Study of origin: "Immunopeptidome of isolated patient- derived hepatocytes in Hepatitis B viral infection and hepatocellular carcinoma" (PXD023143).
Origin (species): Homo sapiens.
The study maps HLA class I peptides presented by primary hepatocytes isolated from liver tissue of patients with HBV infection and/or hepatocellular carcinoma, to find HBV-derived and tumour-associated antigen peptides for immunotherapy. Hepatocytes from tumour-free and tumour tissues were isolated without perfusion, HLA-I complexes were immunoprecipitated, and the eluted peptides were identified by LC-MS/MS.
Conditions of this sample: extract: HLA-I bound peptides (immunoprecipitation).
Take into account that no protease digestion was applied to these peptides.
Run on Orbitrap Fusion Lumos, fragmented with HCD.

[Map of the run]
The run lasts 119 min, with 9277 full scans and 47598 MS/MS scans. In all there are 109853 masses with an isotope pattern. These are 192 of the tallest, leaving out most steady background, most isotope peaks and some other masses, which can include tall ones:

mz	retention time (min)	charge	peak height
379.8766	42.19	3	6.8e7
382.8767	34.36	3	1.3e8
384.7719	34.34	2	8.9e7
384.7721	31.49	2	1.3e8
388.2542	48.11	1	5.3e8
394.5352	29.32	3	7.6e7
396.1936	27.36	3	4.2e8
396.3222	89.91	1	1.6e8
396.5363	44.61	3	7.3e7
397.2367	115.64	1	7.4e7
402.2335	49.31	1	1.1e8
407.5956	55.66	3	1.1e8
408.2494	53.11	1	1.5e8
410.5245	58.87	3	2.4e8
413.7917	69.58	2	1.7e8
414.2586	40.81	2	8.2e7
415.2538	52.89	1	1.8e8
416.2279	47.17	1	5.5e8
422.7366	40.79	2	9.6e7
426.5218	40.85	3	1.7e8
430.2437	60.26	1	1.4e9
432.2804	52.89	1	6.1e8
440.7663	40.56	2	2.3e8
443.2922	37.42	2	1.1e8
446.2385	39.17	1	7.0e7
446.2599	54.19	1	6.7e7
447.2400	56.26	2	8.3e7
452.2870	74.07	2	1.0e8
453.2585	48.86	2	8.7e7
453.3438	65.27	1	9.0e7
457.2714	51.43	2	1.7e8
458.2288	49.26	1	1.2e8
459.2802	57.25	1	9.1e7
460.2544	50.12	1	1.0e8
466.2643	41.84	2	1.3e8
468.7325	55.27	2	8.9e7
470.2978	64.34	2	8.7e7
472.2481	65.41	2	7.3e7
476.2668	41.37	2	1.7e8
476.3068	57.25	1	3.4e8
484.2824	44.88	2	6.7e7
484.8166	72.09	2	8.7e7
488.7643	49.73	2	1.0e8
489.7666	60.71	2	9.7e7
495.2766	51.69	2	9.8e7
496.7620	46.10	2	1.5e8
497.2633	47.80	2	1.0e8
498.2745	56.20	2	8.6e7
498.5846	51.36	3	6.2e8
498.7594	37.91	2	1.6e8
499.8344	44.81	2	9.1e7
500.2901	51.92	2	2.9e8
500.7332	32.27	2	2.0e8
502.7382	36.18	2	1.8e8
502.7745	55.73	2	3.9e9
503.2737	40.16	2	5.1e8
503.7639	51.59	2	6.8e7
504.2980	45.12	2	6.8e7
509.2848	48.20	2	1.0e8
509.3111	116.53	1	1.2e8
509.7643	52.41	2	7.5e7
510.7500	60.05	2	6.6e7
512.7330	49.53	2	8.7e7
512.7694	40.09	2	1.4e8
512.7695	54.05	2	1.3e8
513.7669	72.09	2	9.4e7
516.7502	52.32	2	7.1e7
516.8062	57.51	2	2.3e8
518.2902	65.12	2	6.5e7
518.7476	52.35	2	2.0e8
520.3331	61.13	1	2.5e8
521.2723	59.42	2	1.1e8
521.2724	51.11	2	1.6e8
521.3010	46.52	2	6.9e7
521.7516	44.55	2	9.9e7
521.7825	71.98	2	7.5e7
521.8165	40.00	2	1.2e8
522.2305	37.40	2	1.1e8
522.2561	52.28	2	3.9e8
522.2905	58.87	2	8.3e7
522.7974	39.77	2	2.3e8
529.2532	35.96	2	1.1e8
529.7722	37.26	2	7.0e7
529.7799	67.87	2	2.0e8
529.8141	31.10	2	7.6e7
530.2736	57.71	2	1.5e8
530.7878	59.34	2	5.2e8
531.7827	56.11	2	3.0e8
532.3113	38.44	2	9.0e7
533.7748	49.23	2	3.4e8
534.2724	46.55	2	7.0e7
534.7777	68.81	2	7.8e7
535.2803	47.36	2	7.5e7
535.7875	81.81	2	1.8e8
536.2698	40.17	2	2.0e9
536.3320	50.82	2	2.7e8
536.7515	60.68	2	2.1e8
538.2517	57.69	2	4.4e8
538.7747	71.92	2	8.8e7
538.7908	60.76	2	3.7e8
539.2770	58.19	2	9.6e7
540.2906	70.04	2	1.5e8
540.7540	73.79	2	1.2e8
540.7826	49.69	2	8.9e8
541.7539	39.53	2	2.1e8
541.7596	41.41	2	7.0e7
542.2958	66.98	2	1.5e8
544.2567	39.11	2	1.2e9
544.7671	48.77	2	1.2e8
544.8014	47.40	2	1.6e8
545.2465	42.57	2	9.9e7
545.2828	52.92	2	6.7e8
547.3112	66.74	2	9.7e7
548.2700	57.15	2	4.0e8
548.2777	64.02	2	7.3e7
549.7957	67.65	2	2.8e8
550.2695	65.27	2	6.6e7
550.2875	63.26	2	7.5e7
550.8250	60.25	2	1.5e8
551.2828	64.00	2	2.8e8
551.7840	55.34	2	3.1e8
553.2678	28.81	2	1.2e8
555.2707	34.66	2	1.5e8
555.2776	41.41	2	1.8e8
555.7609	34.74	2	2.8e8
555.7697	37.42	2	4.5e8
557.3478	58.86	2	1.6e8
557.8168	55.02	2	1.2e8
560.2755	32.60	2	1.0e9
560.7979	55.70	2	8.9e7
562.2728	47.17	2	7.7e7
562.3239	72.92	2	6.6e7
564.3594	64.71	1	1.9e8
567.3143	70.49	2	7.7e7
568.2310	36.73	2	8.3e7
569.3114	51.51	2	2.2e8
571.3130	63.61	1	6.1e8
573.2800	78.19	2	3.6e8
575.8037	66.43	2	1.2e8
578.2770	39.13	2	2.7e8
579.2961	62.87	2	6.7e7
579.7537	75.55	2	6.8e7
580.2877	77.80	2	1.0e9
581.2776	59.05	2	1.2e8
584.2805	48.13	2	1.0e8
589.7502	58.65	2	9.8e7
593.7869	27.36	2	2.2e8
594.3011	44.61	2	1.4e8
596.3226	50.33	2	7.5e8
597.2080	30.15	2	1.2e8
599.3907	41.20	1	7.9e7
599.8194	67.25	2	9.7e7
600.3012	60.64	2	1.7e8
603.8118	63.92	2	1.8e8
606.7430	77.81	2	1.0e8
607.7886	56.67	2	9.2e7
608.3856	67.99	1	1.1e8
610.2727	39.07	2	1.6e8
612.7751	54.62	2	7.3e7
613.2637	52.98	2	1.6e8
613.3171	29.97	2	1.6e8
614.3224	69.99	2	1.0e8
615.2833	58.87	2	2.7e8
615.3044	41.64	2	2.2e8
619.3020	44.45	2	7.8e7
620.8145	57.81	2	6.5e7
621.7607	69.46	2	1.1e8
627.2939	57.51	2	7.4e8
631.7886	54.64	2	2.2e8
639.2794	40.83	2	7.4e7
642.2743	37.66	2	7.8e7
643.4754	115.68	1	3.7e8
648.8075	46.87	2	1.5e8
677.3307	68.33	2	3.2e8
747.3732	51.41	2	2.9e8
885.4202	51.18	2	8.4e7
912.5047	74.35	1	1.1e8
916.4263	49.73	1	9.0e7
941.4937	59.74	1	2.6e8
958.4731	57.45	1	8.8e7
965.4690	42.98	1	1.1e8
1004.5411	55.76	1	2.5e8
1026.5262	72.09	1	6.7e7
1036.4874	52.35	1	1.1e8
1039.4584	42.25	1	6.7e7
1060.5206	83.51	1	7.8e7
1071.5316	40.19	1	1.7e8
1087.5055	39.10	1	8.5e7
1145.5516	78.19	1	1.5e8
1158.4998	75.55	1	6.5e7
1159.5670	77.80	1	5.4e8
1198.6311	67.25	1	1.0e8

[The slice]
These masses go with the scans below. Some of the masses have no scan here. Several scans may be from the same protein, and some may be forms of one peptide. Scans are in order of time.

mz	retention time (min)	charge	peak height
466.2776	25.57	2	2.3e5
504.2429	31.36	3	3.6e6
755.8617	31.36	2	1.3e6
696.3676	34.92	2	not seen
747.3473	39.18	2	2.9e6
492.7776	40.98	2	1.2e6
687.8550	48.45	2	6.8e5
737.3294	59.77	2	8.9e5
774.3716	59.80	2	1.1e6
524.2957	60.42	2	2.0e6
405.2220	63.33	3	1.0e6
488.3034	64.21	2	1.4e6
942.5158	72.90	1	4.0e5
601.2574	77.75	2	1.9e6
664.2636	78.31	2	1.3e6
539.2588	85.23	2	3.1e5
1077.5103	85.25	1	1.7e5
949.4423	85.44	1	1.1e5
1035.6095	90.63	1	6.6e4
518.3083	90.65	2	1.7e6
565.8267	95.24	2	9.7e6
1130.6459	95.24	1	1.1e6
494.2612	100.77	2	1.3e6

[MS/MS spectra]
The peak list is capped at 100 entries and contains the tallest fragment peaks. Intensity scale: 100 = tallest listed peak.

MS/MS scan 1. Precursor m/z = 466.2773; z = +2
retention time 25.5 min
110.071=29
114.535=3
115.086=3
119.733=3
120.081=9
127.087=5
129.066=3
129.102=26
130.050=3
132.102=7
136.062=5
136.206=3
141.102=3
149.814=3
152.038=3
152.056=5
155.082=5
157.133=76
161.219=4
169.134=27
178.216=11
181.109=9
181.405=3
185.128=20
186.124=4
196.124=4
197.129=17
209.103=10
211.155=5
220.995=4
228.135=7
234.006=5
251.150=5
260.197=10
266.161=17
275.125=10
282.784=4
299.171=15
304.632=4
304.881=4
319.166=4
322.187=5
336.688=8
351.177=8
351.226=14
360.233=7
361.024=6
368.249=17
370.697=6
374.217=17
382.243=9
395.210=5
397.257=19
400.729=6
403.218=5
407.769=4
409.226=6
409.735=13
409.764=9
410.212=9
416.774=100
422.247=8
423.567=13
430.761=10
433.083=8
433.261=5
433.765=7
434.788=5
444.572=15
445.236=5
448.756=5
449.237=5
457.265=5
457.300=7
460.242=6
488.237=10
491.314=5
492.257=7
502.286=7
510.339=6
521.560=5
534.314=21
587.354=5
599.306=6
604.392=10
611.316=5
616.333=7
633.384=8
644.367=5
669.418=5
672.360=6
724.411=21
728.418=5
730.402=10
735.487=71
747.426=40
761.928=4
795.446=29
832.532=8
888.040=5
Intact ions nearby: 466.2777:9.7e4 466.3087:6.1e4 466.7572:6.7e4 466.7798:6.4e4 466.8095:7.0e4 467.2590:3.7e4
Proposed peptide: ALNVHHKL
Posterior probability: 0.99
Next best: none found
Ions assigned: {"H immonium": 110.07, "y1": 132.10, "a2": 157.13, "b2": 185.13, "y2": 260.20, "b3": 299.17, "b6++": 336.69, "internal NVH": 351.18, "y6++": 374.22, "y3": 397.26, "b7++": 400.73, "internal HHK": 403.22, "y7-NH3++": 422.25, "y7++": 430.76, "internal NVHH": 488.24, "internal VHHK": 502.29, "y4": 534.31, "y5": 633.38, "a6": 644.37, "b6": 672.36, "y6-NH3": 730.40, "y6": 747.43}

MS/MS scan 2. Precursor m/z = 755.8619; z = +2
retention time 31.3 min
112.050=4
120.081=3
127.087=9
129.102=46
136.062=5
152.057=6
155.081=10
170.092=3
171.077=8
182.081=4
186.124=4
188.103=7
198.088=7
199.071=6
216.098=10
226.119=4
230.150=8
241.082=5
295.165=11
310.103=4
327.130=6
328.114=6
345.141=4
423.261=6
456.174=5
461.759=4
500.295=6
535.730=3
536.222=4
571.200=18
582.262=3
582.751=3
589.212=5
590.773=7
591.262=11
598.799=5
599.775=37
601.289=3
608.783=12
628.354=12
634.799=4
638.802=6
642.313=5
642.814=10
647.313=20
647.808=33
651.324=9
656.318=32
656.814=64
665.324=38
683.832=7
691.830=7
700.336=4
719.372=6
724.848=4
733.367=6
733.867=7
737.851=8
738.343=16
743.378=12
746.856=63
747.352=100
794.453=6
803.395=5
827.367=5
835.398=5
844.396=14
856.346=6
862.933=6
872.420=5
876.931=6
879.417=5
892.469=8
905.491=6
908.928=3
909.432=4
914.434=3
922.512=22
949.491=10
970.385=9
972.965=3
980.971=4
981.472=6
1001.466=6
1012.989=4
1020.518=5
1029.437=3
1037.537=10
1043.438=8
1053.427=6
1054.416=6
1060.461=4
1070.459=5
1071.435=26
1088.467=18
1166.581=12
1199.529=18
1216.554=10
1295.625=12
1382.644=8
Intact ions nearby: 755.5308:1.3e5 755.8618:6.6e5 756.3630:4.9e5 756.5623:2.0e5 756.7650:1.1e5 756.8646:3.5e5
Proposed peptide: QSEEDQRNTKLY
Posterior probability: 0.99
Next best: none found
Ions assigned: {"y1": 182.08, "a2": 188.10, "b2-H2O": 198.09, "b2-NH3": 199.07, "b2": 216.10, "internal TK": 230.15, "y2": 295.17, "b3-H2O": 327.13, "b3-NH3": 328.11, "b3": 345.14, "y3": 423.26, "b4-H2O": 456.17, "y7++": 461.76, "internal RNTK": 500.30, "b9-H2O++": 535.73, "b9-NH3++": 536.22, "b5-H2O": 571.20, "b5": 589.21, "b10-H2O++": 599.78, "b10++": 608.78, "b11-H2O++": 656.32, "b11-NH3++": 656.81, "b11++": 665.32, "y11++": 691.83, "precursor-H2O++": 746.86, "precursor-NH3++": 747.35, "y6": 794.45, "b7-NH3": 856.35, "y7-NH3": 905.49, "y7": 922.51, "b8-NH3": 970.39, "y8-NH3": 1020.52, "y8": 1037.54, "a9": 1060.46, "b9-H2O": 1070.46, "b9-NH3": 1071.44, "b9": 1088.47, "y9": 1166.58, "b10-NH3": 1199.53, "b10": 1216.55, "y10": 1295.63, "y11": 1382.64}

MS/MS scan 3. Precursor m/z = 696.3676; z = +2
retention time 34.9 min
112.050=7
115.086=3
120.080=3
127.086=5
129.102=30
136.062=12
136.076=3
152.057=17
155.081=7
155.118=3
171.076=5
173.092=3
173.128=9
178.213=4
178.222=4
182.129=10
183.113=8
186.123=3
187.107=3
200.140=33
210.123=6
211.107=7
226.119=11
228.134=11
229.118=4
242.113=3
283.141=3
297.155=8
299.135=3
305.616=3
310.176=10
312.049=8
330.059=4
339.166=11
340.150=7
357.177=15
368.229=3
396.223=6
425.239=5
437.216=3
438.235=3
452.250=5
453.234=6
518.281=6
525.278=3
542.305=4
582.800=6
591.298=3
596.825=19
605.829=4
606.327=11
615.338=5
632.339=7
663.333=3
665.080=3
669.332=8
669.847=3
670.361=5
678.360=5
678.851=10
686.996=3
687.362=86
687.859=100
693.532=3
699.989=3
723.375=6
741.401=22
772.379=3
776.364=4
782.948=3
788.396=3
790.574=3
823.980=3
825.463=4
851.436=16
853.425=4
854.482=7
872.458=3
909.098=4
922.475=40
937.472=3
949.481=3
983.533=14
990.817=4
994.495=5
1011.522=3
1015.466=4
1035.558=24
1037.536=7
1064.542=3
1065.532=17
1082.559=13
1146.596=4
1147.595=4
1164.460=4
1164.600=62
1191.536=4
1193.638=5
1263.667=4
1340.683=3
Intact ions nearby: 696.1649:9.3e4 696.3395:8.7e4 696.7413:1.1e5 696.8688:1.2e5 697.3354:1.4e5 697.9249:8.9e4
Proposed peptide: QVEIAQREGAKY
Posterior probability: 0.99
Next best: none found
Ions assigned: {"Y immonium": 136.08, "a2": 200.14, "b2-H2O": 210.12, "b2-NH3": 211.11, "b2": 228.13, "internal VE": 229.12, "y2": 310.18, "b3-H2O": 339.17, "b3-NH3": 340.15, "b3": 357.18, "y4": 438.24, "b4-H2O": 452.25, "b4-NH3": 453.23, "y9++": 518.28, "y10++": 582.80, "b11-H2O++": 596.83, "b11++": 605.83, "y11++": 632.34, "precursor-H2O++": 687.36, "precursor-NH3++": 687.86, "y6": 723.38, "b7": 825.46, "y7": 851.44, "y8": 922.48, "b8-NH3": 937.47, "a9": 983.53, "b9-NH3": 994.50, "b9": 1011.52, "y9": 1035.56, "b10-H2O": 1064.54, "b10-NH3": 1065.53, "b10": 1082.56, "y10-H2O": 1146.60, "y10-H2O 13C": 1147.60, "y10": 1164.60, "y11": 1263.67}

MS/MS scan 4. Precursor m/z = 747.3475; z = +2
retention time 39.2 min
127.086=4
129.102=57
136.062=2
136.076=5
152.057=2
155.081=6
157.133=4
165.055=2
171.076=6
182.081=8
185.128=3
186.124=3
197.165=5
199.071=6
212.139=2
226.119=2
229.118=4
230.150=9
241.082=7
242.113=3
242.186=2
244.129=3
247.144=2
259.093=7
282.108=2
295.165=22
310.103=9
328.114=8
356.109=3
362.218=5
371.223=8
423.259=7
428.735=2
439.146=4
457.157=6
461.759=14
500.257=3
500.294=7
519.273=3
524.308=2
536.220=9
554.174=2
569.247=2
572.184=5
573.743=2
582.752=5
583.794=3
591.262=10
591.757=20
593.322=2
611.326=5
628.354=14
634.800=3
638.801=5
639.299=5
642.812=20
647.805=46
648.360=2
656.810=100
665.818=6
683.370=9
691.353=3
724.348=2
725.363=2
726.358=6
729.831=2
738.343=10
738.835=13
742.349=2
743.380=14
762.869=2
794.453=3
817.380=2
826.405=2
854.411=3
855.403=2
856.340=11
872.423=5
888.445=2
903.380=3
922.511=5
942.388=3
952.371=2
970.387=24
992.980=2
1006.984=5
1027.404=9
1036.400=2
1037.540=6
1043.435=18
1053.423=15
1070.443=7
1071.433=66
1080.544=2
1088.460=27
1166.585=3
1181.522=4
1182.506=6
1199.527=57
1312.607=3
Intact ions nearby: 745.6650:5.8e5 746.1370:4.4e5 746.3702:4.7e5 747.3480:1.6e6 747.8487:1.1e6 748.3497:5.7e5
Relative to scan 2, the neutral mass is about 17.03 Da lighter. Recurring here: that scan's y1, y2, y3, y6, y7, y7++, y8 and y9. Shifted by that mass: scan 2's b2 to 199.07, b3 to 328.11, b5 to 572.18, b9 to 1071.43, b10 to 1199.53.
Proposed peptide: [Gln->pyro-Glu]-QSEEDQRNTKLY
Posterior probability: 0.99
Next best: none found
Ions assigned: {"Y immonium": 136.08, "a2": 171.08, "y1": 182.08, "b2": 199.07, "internal TK-H2O": 212.14, "internal TK": 230.15, "internal EE-H2O": 241.08, "internal KL": 242.19, "internal EE": 259.09, "y2": 295.17, "b3-H2O": 310.10, "b3": 328.11, "y3": 423.26, "b4-H2O": 439.15, "b4": 457.16, "y7++": 461.76, "internal QRNT": 500.26, "internal RNTK": 500.29, "y8++": 519.27, "y4": 524.31, "b9++": 536.22, "b5-H2O": 554.17, "b5": 572.18, "y9++": 583.79, "b10-H2O++": 591.26, "b10-NH3++": 591.76, "b11-H2O++": 647.81, "b11++": 656.81, "precursor-H2O++": 738.34, "precursor-NH3++": 738.84, "y6": 794.45, "b7": 856.34, "y7": 922.51, "a8": 942.39, "b8-H2O": 952.37, "b8": 970.39, "y8": 1037.54, "a9": 1043.44, "b9-H2O": 1053.42, "b9": 1071.43, "y9": 1166.59, "b10-H2O": 1181.52, "b10-NH3": 1182.51, "b10": 1199.53, "b11": 1312.61}

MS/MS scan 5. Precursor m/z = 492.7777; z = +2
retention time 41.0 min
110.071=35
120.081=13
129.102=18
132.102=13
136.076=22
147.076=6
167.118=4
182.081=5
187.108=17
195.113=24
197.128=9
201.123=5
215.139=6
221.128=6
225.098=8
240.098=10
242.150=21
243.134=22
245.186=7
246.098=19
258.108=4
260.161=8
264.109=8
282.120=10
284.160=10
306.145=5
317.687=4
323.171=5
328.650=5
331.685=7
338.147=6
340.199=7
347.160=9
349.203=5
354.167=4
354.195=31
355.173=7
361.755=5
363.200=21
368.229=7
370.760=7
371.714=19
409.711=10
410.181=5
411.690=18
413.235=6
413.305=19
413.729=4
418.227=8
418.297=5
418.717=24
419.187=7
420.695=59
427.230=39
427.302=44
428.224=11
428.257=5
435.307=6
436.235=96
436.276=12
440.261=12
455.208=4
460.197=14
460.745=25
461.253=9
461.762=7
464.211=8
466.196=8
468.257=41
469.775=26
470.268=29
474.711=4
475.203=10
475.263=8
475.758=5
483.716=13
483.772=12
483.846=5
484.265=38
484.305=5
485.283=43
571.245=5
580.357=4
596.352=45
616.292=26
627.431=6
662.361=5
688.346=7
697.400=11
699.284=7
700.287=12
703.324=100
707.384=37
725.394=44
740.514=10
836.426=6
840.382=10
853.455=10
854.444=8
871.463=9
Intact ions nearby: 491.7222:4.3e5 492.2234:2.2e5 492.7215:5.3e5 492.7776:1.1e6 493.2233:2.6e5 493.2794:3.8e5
Proposed peptide: [Gln->pyro-Glu]-QSRLKEQL
Posterior probability: 0.85
Next best: something unlisted, 0.15
Ions assigned: {"y1": 132.10, "y2-H2O": 242.15, "y2-NH3": 243.13, "y2": 260.16, "b3-NH3": 338.15, "b6-H2O++": 354.20, "b3": 355.17, "b6++": 363.20, "b7-H2O++": 418.23, "b7-NH3++": 418.72, "b7++": 427.23, "y7-H2O++": 428.26, "a4": 440.26, "b4": 468.26, "precursor-H2O++": 483.77, "precursor-NH3++": 484.27, "b5": 596.35, "a6": 697.40, "b6-H2O": 707.38, "b6": 725.39, "b7-NH3": 836.43, "b7": 853.46}

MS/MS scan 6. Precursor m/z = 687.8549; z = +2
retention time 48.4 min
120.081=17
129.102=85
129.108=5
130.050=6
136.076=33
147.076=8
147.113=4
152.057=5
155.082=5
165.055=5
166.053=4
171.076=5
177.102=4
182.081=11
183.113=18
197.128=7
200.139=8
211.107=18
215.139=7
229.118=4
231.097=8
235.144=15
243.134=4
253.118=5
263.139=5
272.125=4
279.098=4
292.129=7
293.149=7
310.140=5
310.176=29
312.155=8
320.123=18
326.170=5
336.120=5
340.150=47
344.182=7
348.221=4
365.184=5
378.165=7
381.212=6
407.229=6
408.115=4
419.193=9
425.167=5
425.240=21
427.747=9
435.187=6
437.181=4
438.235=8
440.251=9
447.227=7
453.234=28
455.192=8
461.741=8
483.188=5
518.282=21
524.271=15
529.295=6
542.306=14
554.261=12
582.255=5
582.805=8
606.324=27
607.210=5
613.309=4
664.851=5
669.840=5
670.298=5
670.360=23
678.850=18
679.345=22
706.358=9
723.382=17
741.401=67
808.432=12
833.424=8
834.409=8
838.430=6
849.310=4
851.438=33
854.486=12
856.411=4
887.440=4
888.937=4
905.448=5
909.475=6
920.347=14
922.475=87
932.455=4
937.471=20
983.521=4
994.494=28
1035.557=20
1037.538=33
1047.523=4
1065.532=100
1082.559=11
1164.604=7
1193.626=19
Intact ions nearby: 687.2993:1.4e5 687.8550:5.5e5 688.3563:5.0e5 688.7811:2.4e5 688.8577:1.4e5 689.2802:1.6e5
Against scan 3, the neutral mass is about 17.03 Da lighter. Shared peaks include that scan's y4, y6, y7, y8, y9, y9++, y10 and y10++. Moved by the same mass: scan 3's b2 to 211.11, b3 to 340.15, b7 to 808.43, b9 to 994.49, b10 to 1065.53.
Proposed peptide: [Gln->pyro-Glu]-QVEIAQREGAKY
Posterior probability: 0.99
Next best: none found
Ions assigned: {"Y immonium": 136.08, "y1": 182.08, "a2": 183.11, "internal AK": 200.14, "b2": 211.11, "internal EI-CO": 215.14, "internal VE": 229.12, "internal EI": 243.13, "y2-NH3": 293.15, "y2": 310.18, "a3": 312.16, "b3": 340.15, "y3": 381.21, "a4": 425.24, "y4": 438.24, "b4": 453.23, "y8++": 461.74, "y9++": 518.28, "b5": 524.27, "y10++": 582.81, "precursor-H2O++": 678.85, "precursor-NH3++": 679.35, "y6-NH3": 706.36, "y6": 723.38, "b7": 808.43, "y7-H2O": 833.42, "y7-NH3": 834.41, "y7": 851.44, "y8-NH3": 905.45, "a8": 909.48, "y8": 922.48, "b8": 937.47, "b9": 994.49, "y9": 1035.56, "a10": 1037.54, "b10-H2O": 1047.52, "b10": 1065.53, "y10": 1164.60, "b11": 1193.63}

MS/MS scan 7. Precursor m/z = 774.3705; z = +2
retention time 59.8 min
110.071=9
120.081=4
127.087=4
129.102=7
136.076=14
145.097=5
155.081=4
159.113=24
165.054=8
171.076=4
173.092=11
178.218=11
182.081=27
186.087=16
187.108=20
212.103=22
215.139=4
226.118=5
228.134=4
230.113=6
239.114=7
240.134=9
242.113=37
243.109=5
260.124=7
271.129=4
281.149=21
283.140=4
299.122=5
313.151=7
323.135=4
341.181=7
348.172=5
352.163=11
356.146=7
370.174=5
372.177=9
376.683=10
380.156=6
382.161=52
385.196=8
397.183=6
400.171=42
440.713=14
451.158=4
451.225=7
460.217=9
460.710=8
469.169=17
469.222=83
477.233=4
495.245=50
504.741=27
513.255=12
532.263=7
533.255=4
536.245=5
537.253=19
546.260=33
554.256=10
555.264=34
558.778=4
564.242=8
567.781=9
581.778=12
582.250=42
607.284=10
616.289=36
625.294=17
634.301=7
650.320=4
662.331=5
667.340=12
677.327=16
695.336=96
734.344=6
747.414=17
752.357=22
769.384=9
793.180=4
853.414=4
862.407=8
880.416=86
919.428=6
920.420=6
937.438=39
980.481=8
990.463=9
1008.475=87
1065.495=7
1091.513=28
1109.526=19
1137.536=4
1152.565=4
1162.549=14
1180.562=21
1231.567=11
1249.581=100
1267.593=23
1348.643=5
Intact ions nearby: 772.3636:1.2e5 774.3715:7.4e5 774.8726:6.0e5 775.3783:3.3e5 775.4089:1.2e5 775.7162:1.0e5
Proposed peptide: HTDDLLGQGATASVY
Posterior probability: 0.99
Next best: none found
Ions assigned: {"H immonium": 110.07, "Y immonium": 136.08, "internal AT-CO": 145.10, "internal AT-H2O": 155.08, "internal SV-CO": 159.11, "internal AT": 173.09, "y1": 182.08, "internal GQ": 186.09, "internal SV": 187.11, "internal GAT-H2O": 212.10, "internal GAT": 230.11, "b2": 239.11, "internal TAS-H2O": 242.11, "internal GQG": 243.11, "internal TAS": 260.12, "y2": 281.15, "b7++": 376.68, "b8++": 440.71, "b4-H2O": 451.16, "b9-H2O++": 460.22, "b9-NH3++": 460.71, "b4": 469.17, "b9++": 469.22, "b10++": 504.74, "b11-H2O++": 546.26, "a5": 554.26, "b11++": 555.26, "b5-H2O": 564.24, "b12-H2O++": 581.78, "b5": 582.25, "b13-H2O++": 625.29, "b13++": 634.30, "y7-H2O": 650.32, "a6": 667.34, "b6-H2O": 677.33, "b6": 695.34, "b7-H2O": 734.34, "b7": 752.36, "y9": 853.41, "b8-H2O": 862.41, "b8": 880.42, "b9-H2O": 919.43, "b9-NH3": 920.42, "b9": 937.44, "a10": 980.48, "b10-H2O": 990.46, "b10": 1008.48, "b11-H2O": 1091.51, "b11": 1109.53, "a12": 1152.57, "b12-H2O": 1162.55, "b12": 1180.56, "b13-H2O": 1249.58, "b13": 1267.59, "b14-H2O": 1348.64}

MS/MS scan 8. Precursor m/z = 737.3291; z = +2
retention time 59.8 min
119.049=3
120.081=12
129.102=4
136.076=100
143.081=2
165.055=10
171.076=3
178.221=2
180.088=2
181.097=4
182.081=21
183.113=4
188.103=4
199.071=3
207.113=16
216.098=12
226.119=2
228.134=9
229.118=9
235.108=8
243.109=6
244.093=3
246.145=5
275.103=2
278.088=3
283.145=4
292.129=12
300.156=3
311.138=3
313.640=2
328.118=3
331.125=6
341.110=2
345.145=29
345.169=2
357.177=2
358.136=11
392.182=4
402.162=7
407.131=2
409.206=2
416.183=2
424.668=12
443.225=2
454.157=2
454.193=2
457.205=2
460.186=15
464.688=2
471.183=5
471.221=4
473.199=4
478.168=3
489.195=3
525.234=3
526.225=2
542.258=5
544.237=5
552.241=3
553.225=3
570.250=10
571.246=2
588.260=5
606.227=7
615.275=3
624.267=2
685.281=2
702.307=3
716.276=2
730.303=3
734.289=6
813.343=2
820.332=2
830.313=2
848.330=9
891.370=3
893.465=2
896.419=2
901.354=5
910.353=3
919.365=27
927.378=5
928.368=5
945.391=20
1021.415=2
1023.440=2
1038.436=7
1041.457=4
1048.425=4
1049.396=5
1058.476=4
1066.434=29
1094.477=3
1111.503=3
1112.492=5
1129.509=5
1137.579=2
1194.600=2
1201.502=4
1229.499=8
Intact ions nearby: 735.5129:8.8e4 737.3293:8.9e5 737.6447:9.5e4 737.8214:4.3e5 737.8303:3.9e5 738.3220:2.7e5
Proposed peptide: NTDASVNQDIAYY
Posterior probability: 0.99
Next best: none found
Ions assigned: {"Y immonium": 136.08, "y1": 182.08, "a2": 188.10, "b2-NH3": 199.07, "internal AY-CO": 207.11, "b2": 216.10, "internal DI": 229.12, "internal AY": 235.11, "internal NQ": 243.11, "internal QD": 244.09, "internal DIA": 300.16, "b3": 331.13, "y2": 345.15, "internal QDI": 357.18, "internal NQD": 358.14, "b4": 402.16, "y3": 416.18, "internal VNQD": 457.21, "b5-H2O": 471.18, "internal NQDI": 471.22, "b5": 489.20, "b6-H2O": 570.25, "b6": 588.26, "b7-NH3": 685.28, "b7": 702.31, "b8-NH3": 813.34, "b9-H2O": 927.38, "b9-NH3": 928.37, "b9": 945.39, "b10-NH3": 1041.46, "b10": 1058.48, "b11-H2O": 1111.50, "b11-NH3": 1112.49, "b11": 1129.51}

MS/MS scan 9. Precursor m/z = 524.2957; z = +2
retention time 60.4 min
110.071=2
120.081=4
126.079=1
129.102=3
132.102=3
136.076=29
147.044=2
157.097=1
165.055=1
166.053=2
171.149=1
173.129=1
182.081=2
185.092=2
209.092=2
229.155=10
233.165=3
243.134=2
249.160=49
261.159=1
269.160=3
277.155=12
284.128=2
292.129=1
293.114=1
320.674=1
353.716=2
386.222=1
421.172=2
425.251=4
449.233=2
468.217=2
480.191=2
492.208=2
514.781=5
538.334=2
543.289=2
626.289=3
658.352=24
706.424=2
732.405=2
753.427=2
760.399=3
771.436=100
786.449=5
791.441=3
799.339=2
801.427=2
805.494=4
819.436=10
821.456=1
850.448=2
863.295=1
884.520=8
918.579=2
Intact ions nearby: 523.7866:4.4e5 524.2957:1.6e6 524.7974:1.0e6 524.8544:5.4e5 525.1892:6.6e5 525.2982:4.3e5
Proposed peptide: YILGRESPL
Posterior probability: 0.99
Next best: none found
Ions assigned: {"y1": 132.10, "Y immonium": 136.08, "internal SP-CO": 157.10, "internal SP": 185.09, "y2": 229.16, "a2": 249.16, "b2": 277.16, "y6-H2O++": 320.67, "y7++": 386.22, "y6": 658.35, "b6": 732.41, "y7-H2O": 753.43, "y7": 771.44, "a7": 791.44, "b7-H2O": 801.43, "b7": 819.44, "y8": 884.52}

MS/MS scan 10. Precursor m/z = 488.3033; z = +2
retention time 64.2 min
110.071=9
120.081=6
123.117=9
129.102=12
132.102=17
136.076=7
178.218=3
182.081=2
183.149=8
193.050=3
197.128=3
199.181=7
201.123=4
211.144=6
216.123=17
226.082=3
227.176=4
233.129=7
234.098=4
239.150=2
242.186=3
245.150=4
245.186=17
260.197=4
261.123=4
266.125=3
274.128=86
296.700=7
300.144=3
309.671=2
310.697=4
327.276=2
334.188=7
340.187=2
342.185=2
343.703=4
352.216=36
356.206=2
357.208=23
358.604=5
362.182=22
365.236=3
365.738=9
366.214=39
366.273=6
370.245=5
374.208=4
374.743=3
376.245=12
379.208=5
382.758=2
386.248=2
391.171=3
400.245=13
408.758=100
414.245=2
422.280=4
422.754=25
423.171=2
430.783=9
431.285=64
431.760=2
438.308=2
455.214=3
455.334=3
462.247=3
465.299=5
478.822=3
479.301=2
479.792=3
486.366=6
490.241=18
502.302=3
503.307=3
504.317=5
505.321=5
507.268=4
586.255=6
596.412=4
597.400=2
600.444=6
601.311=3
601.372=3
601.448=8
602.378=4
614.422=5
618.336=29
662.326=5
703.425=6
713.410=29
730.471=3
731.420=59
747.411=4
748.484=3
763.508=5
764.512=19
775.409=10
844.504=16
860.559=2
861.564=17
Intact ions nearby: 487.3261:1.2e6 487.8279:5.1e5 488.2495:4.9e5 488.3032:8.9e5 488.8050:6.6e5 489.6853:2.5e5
Proposed peptide: [Gln->pyro-Glu]-QLHQKLIL
Posterior probability: 0.99
Next best: none found
Ions assigned: {"H immonium": 110.07, "y1": 132.10, "a2": 197.13, "y2-H2O": 227.18, "y2": 245.19, "b5++": 309.67, "a3": 334.19, "b6-H2O++": 357.21, "b3": 362.18, "b6++": 366.21, "internal QKL": 370.25, "y6++": 376.25, "internal LHQ": 379.21, "b7-NH3++": 414.25, "b7++": 422.75, "a4": 462.25, "precursor-H2O++": 479.30, "precursor-NH3++": 479.79, "y4": 486.37, "b4": 490.24, "y5-NH3": 597.40, "b5-NH3": 601.31, "y5": 614.42, "b5": 618.34, "a6": 703.43, "b6-H2O": 713.41, "b6": 731.42, "b7": 844.50}

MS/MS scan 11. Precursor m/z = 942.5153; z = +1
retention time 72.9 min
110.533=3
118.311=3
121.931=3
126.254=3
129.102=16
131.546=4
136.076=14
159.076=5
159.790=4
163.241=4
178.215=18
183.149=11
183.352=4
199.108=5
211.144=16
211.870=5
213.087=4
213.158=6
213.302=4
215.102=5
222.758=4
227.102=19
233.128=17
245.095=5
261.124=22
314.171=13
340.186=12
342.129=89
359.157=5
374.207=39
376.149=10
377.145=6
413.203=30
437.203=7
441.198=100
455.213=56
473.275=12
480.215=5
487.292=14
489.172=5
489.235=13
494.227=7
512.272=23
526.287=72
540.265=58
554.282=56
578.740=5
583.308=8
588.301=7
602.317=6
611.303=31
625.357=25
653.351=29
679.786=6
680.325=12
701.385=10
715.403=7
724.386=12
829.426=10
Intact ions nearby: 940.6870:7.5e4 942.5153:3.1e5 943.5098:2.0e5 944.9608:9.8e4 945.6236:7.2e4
Proposed peptide: IPEDVVASL
Posterior probability: 0.99
Next best: none found
Ions assigned: {"a2": 183.15, "b2": 211.14, "internal DVV": 314.17, "b3": 340.19, "internal PED": 342.13, "b4-H2O": 437.20, "internal PEDV": 441.20, "b4": 455.21, "a5": 526.29, "internal PEDVV": 540.27, "b5": 554.28, "internal PEDVVA": 611.30, "a6": 625.36, "b6": 653.35, "b7": 724.39, "y8": 829.43}

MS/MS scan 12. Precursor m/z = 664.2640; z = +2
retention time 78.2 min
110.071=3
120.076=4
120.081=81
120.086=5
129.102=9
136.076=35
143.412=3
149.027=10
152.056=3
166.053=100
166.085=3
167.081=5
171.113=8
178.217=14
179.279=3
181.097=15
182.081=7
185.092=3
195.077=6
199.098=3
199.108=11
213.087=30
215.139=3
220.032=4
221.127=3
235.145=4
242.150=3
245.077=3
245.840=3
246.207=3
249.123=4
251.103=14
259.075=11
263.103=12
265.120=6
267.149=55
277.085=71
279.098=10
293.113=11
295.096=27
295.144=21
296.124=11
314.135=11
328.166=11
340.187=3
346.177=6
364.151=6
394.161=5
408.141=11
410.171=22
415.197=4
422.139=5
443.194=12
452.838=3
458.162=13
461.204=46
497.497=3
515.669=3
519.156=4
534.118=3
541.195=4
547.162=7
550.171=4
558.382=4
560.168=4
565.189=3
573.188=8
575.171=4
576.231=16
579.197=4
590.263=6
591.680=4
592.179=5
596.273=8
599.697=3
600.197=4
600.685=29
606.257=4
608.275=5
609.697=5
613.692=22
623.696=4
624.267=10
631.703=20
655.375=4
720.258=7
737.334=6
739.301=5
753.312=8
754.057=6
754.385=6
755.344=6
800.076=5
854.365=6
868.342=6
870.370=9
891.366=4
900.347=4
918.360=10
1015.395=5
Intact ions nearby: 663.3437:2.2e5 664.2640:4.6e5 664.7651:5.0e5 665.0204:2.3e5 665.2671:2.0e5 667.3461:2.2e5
Proposed peptide: FFDPTFDYEM[Oxidation]
Posterior probability: 0.99
Next best: none found
Ions assigned: {"F immonium": 120.08, "Y immonium": 136.08, "y1": 166.05, "internal PT-CO": 171.11, "internal PT-H2O": 181.10, "internal DP-CO": 185.09, "internal PT": 199.11, "internal DP": 213.09, "internal TF-CO": 221.13, "internal TF": 249.12, "internal DY-CO": 251.10, "internal FD": 263.10, "internal YE-CO": 265.12, "a2": 267.15, "y2-H2O": 277.09, "internal DY": 279.10, "internal YE": 293.11, "y2": 295.10, "b2": 295.14, "internal DPT-H2O": 296.12, "internal DPT": 314.14, "internal PTF-H2O": 328.17, "internal PTF": 346.18, "internal TFD": 364.15, "y3-CH4SO": 394.16, "internal DYE": 408.14, "b3": 410.17, "y3": 458.16, "internal FDPT": 461.20, "y4": 573.19, "b5-H2O": 590.26, "b5": 608.28, "internal PTFDY": 624.27, "y5": 720.26, "b6-H2O": 737.33, "internal PTFDYE": 753.31, "b6": 755.34, "y7-CH4SO": 854.37, "b7": 870.37, "y7-H2O": 900.35, "y7": 918.36}

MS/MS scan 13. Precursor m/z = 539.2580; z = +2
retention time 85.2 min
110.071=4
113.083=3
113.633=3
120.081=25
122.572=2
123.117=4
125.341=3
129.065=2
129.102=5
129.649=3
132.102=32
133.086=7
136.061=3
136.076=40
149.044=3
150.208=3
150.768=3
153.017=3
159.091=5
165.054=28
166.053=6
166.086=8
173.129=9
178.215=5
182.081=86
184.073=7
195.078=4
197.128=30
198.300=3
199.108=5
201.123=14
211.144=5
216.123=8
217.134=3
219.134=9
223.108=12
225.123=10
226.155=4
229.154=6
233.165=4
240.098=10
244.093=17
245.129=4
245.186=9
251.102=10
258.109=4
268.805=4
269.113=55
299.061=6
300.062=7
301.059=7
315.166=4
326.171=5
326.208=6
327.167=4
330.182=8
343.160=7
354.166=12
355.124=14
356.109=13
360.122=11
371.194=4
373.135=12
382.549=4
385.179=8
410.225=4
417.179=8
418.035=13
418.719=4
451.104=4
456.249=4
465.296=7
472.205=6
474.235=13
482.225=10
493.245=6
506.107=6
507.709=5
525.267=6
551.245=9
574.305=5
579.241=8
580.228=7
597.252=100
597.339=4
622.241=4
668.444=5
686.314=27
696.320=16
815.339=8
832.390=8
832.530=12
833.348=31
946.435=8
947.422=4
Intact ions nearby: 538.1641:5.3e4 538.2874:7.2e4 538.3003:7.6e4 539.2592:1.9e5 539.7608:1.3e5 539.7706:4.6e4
Proposed peptide: [Gln->pyro-Glu]-QLEQDVLSY
Posterior probability: 0.99
Next best: none found
Ions assigned: {"Y immonium": 136.08, "y1": 182.08, "a2": 197.13, "b2": 225.12, "y2-H2O": 251.10, "y2": 269.11, "a3": 326.17, "internal QDV": 343.16, "b3": 354.17, "internal EQD-H2O": 355.12, "internal LEQ": 371.19, "internal EQD": 373.14, "internal EQDV": 472.21, "b4": 482.23, "b5-H2O": 579.24, "b5-NH3": 580.23, "b5": 597.25, "b6": 696.32}

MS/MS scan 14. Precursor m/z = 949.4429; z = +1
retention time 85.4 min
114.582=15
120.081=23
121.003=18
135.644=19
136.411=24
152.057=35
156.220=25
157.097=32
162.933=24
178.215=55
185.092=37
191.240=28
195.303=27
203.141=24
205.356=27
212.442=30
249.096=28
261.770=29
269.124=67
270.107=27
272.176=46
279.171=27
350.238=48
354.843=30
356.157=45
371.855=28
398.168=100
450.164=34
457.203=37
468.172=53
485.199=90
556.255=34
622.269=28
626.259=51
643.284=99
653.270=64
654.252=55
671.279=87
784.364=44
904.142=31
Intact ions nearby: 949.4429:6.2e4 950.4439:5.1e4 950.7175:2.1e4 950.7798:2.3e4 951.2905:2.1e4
Proposed peptide: SPGNEWIF
Posterior probability: 0.95
Next best: none found
Ions assigned: {"F immonium": 120.08, "a2": 157.10, "b2": 185.09, "internal PGN": 269.12, "y2": 279.17, "b4": 356.16, "internal PGNE": 398.17, "a5": 457.20, "b5-NH3": 468.17, "b5": 485.20, "a6": 643.28, "b6-H2O": 653.27, "b6-NH3": 654.25, "b6": 671.28, "b7": 784.36}

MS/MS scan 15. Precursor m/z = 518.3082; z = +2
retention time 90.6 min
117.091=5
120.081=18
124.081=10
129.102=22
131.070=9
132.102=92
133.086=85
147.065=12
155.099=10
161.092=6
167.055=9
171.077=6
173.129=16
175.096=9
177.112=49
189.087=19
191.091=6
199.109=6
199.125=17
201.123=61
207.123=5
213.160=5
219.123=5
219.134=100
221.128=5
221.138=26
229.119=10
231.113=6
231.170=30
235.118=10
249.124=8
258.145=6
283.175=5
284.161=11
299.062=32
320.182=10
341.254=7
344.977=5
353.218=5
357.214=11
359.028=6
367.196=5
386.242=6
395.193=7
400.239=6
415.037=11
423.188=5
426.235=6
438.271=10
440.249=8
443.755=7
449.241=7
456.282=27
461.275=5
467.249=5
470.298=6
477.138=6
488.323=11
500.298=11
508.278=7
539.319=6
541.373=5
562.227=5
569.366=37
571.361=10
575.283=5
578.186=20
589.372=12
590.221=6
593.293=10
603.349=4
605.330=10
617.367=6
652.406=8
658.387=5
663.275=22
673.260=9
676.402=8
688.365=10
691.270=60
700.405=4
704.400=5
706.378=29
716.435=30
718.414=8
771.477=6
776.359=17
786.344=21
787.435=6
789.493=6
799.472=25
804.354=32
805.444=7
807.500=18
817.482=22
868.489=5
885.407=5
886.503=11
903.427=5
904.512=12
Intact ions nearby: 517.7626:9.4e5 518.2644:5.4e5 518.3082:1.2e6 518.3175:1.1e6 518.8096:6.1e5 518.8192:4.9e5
Proposed peptide: DLKVLFTSL
Posterior probability: 0.99
Next best: none found
Ions assigned: {"F immonium": 120.08, "y1": 132.10, "a2": 201.12, "y2": 219.13, "b2": 229.12, "y3": 320.18, "internal LKV": 341.25, "b3": 357.21, "b7-H2O++": 400.24, "b4-H2O": 438.27, "b8-H2O++": 443.76, "y4-H2O": 449.24, "b4": 456.28, "internal VLFT": 461.28, "y4": 467.25, "internal KVLF": 488.32, "a5": 541.37, "b5": 569.37, "b6": 716.44, "y7-H2O": 789.49, "b7-H2O": 799.47, "y7": 807.50, "b7": 817.48, "b8-H2O": 886.50, "b8": 904.51}

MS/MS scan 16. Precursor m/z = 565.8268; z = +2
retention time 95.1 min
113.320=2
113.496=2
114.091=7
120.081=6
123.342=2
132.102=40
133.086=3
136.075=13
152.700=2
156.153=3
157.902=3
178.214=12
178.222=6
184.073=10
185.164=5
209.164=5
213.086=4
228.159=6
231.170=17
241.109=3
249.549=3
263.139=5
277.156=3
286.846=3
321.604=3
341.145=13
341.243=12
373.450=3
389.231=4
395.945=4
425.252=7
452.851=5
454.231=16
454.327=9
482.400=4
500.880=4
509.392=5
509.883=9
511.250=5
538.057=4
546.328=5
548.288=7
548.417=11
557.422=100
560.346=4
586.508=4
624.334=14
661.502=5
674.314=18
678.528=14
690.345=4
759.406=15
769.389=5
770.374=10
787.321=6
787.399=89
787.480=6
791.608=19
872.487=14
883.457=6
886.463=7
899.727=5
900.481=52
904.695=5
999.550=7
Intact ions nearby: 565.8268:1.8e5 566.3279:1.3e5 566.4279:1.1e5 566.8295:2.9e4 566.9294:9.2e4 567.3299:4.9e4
Proposed peptide: IPDQLGYLVL
Posterior probability: 0.99
Next best: none found
Ions assigned: {"y1-H2O": 114.09, "y1": 132.10, "Y immonium": 136.08, "y2": 231.17, "internal PDQ": 341.15, "b4": 454.23, "internal PDQLG": 511.25, "b6": 624.33, "internal PDQLGY": 674.31, "a7": 759.41, "b7-H2O": 769.39, "b7-NH3": 770.37, "b7": 787.40, "a8": 872.49, "b8-NH3": 883.46, "b8": 900.48, "b9": 999.55}

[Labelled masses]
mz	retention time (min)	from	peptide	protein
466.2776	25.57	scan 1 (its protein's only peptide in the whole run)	ALNVHHKL	ZNF224 (rests on one peptide)
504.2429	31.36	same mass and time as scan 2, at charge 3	QSEEDQRNTKLY	MRO
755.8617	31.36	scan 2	QSEEDQRNTKLY	MRO
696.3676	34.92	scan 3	QVEIAQREGAKY	ASS1
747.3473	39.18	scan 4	[Gln->pyro-Glu]-QSEEDQRNTKLY	MRO
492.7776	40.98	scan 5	[Gln->pyro-Glu]-QSRLKEQL	CDK5RAP2 (or a close relative)
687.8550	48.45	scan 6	[Gln->pyro-Glu]-QVEIAQREGAKY	ASS1
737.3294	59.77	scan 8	NTDASVNQDIAYY	SYNE1
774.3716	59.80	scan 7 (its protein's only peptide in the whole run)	HTDDLLGQGATASVY	IKBKE (rests on one peptide)
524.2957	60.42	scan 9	YILGRESPL	ASS1
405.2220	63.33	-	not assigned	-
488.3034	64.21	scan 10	[Gln->pyro-Glu]-QLHQKLIL	CDK5RAP2
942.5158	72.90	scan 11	IPEDVVASL	SYNE1
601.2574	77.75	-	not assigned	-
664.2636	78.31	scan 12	FFDPTFDYEM[Oxidation]	RRAGC (or a close relative)
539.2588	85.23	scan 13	[Gln->pyro-Glu]-QLEQDVLSY	CDK5RAP2
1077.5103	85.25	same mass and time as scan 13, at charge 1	[Gln->pyro-Glu]-QLEQDVLSY	CDK5RAP2
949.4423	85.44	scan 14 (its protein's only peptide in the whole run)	SPGNEWIF	KLB (rests on one peptide)
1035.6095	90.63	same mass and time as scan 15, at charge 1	DLKVLFTSL	SYNE1
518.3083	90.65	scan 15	DLKVLFTSL	SYNE1
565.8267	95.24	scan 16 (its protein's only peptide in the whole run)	IPDQLGYLVL	LAMTOR4 (rests on one peptide)
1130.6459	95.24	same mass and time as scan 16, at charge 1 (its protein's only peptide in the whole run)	IPDQLGYLVL	LAMTOR4 (rests on one peptide)
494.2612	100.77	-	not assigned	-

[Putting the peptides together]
- Scans 3, 6 and 9: 2 peptides of Argininosuccinate synthase (ASS1, P00966). These scans cover residues 102-113 and 359-367 of its 412 residues.
- Scans 5, 10 and 13: 3 peptides of CDK5 regulatory subunit-associated protein 2 (CDK5RAP2, Q96SN8). These scans cover residues 593-601, 984-991 and 1616-1623 of its 1893 residues. 1 of the peptides could also come from a close relative.
- Scans 8, 11 and 15: 3 peptides of Nesprin-1 (SYNE1, Q8NF91). These scans cover residues 5698-5706, 5887-5899 and 6492-6500 of its 8797 residues.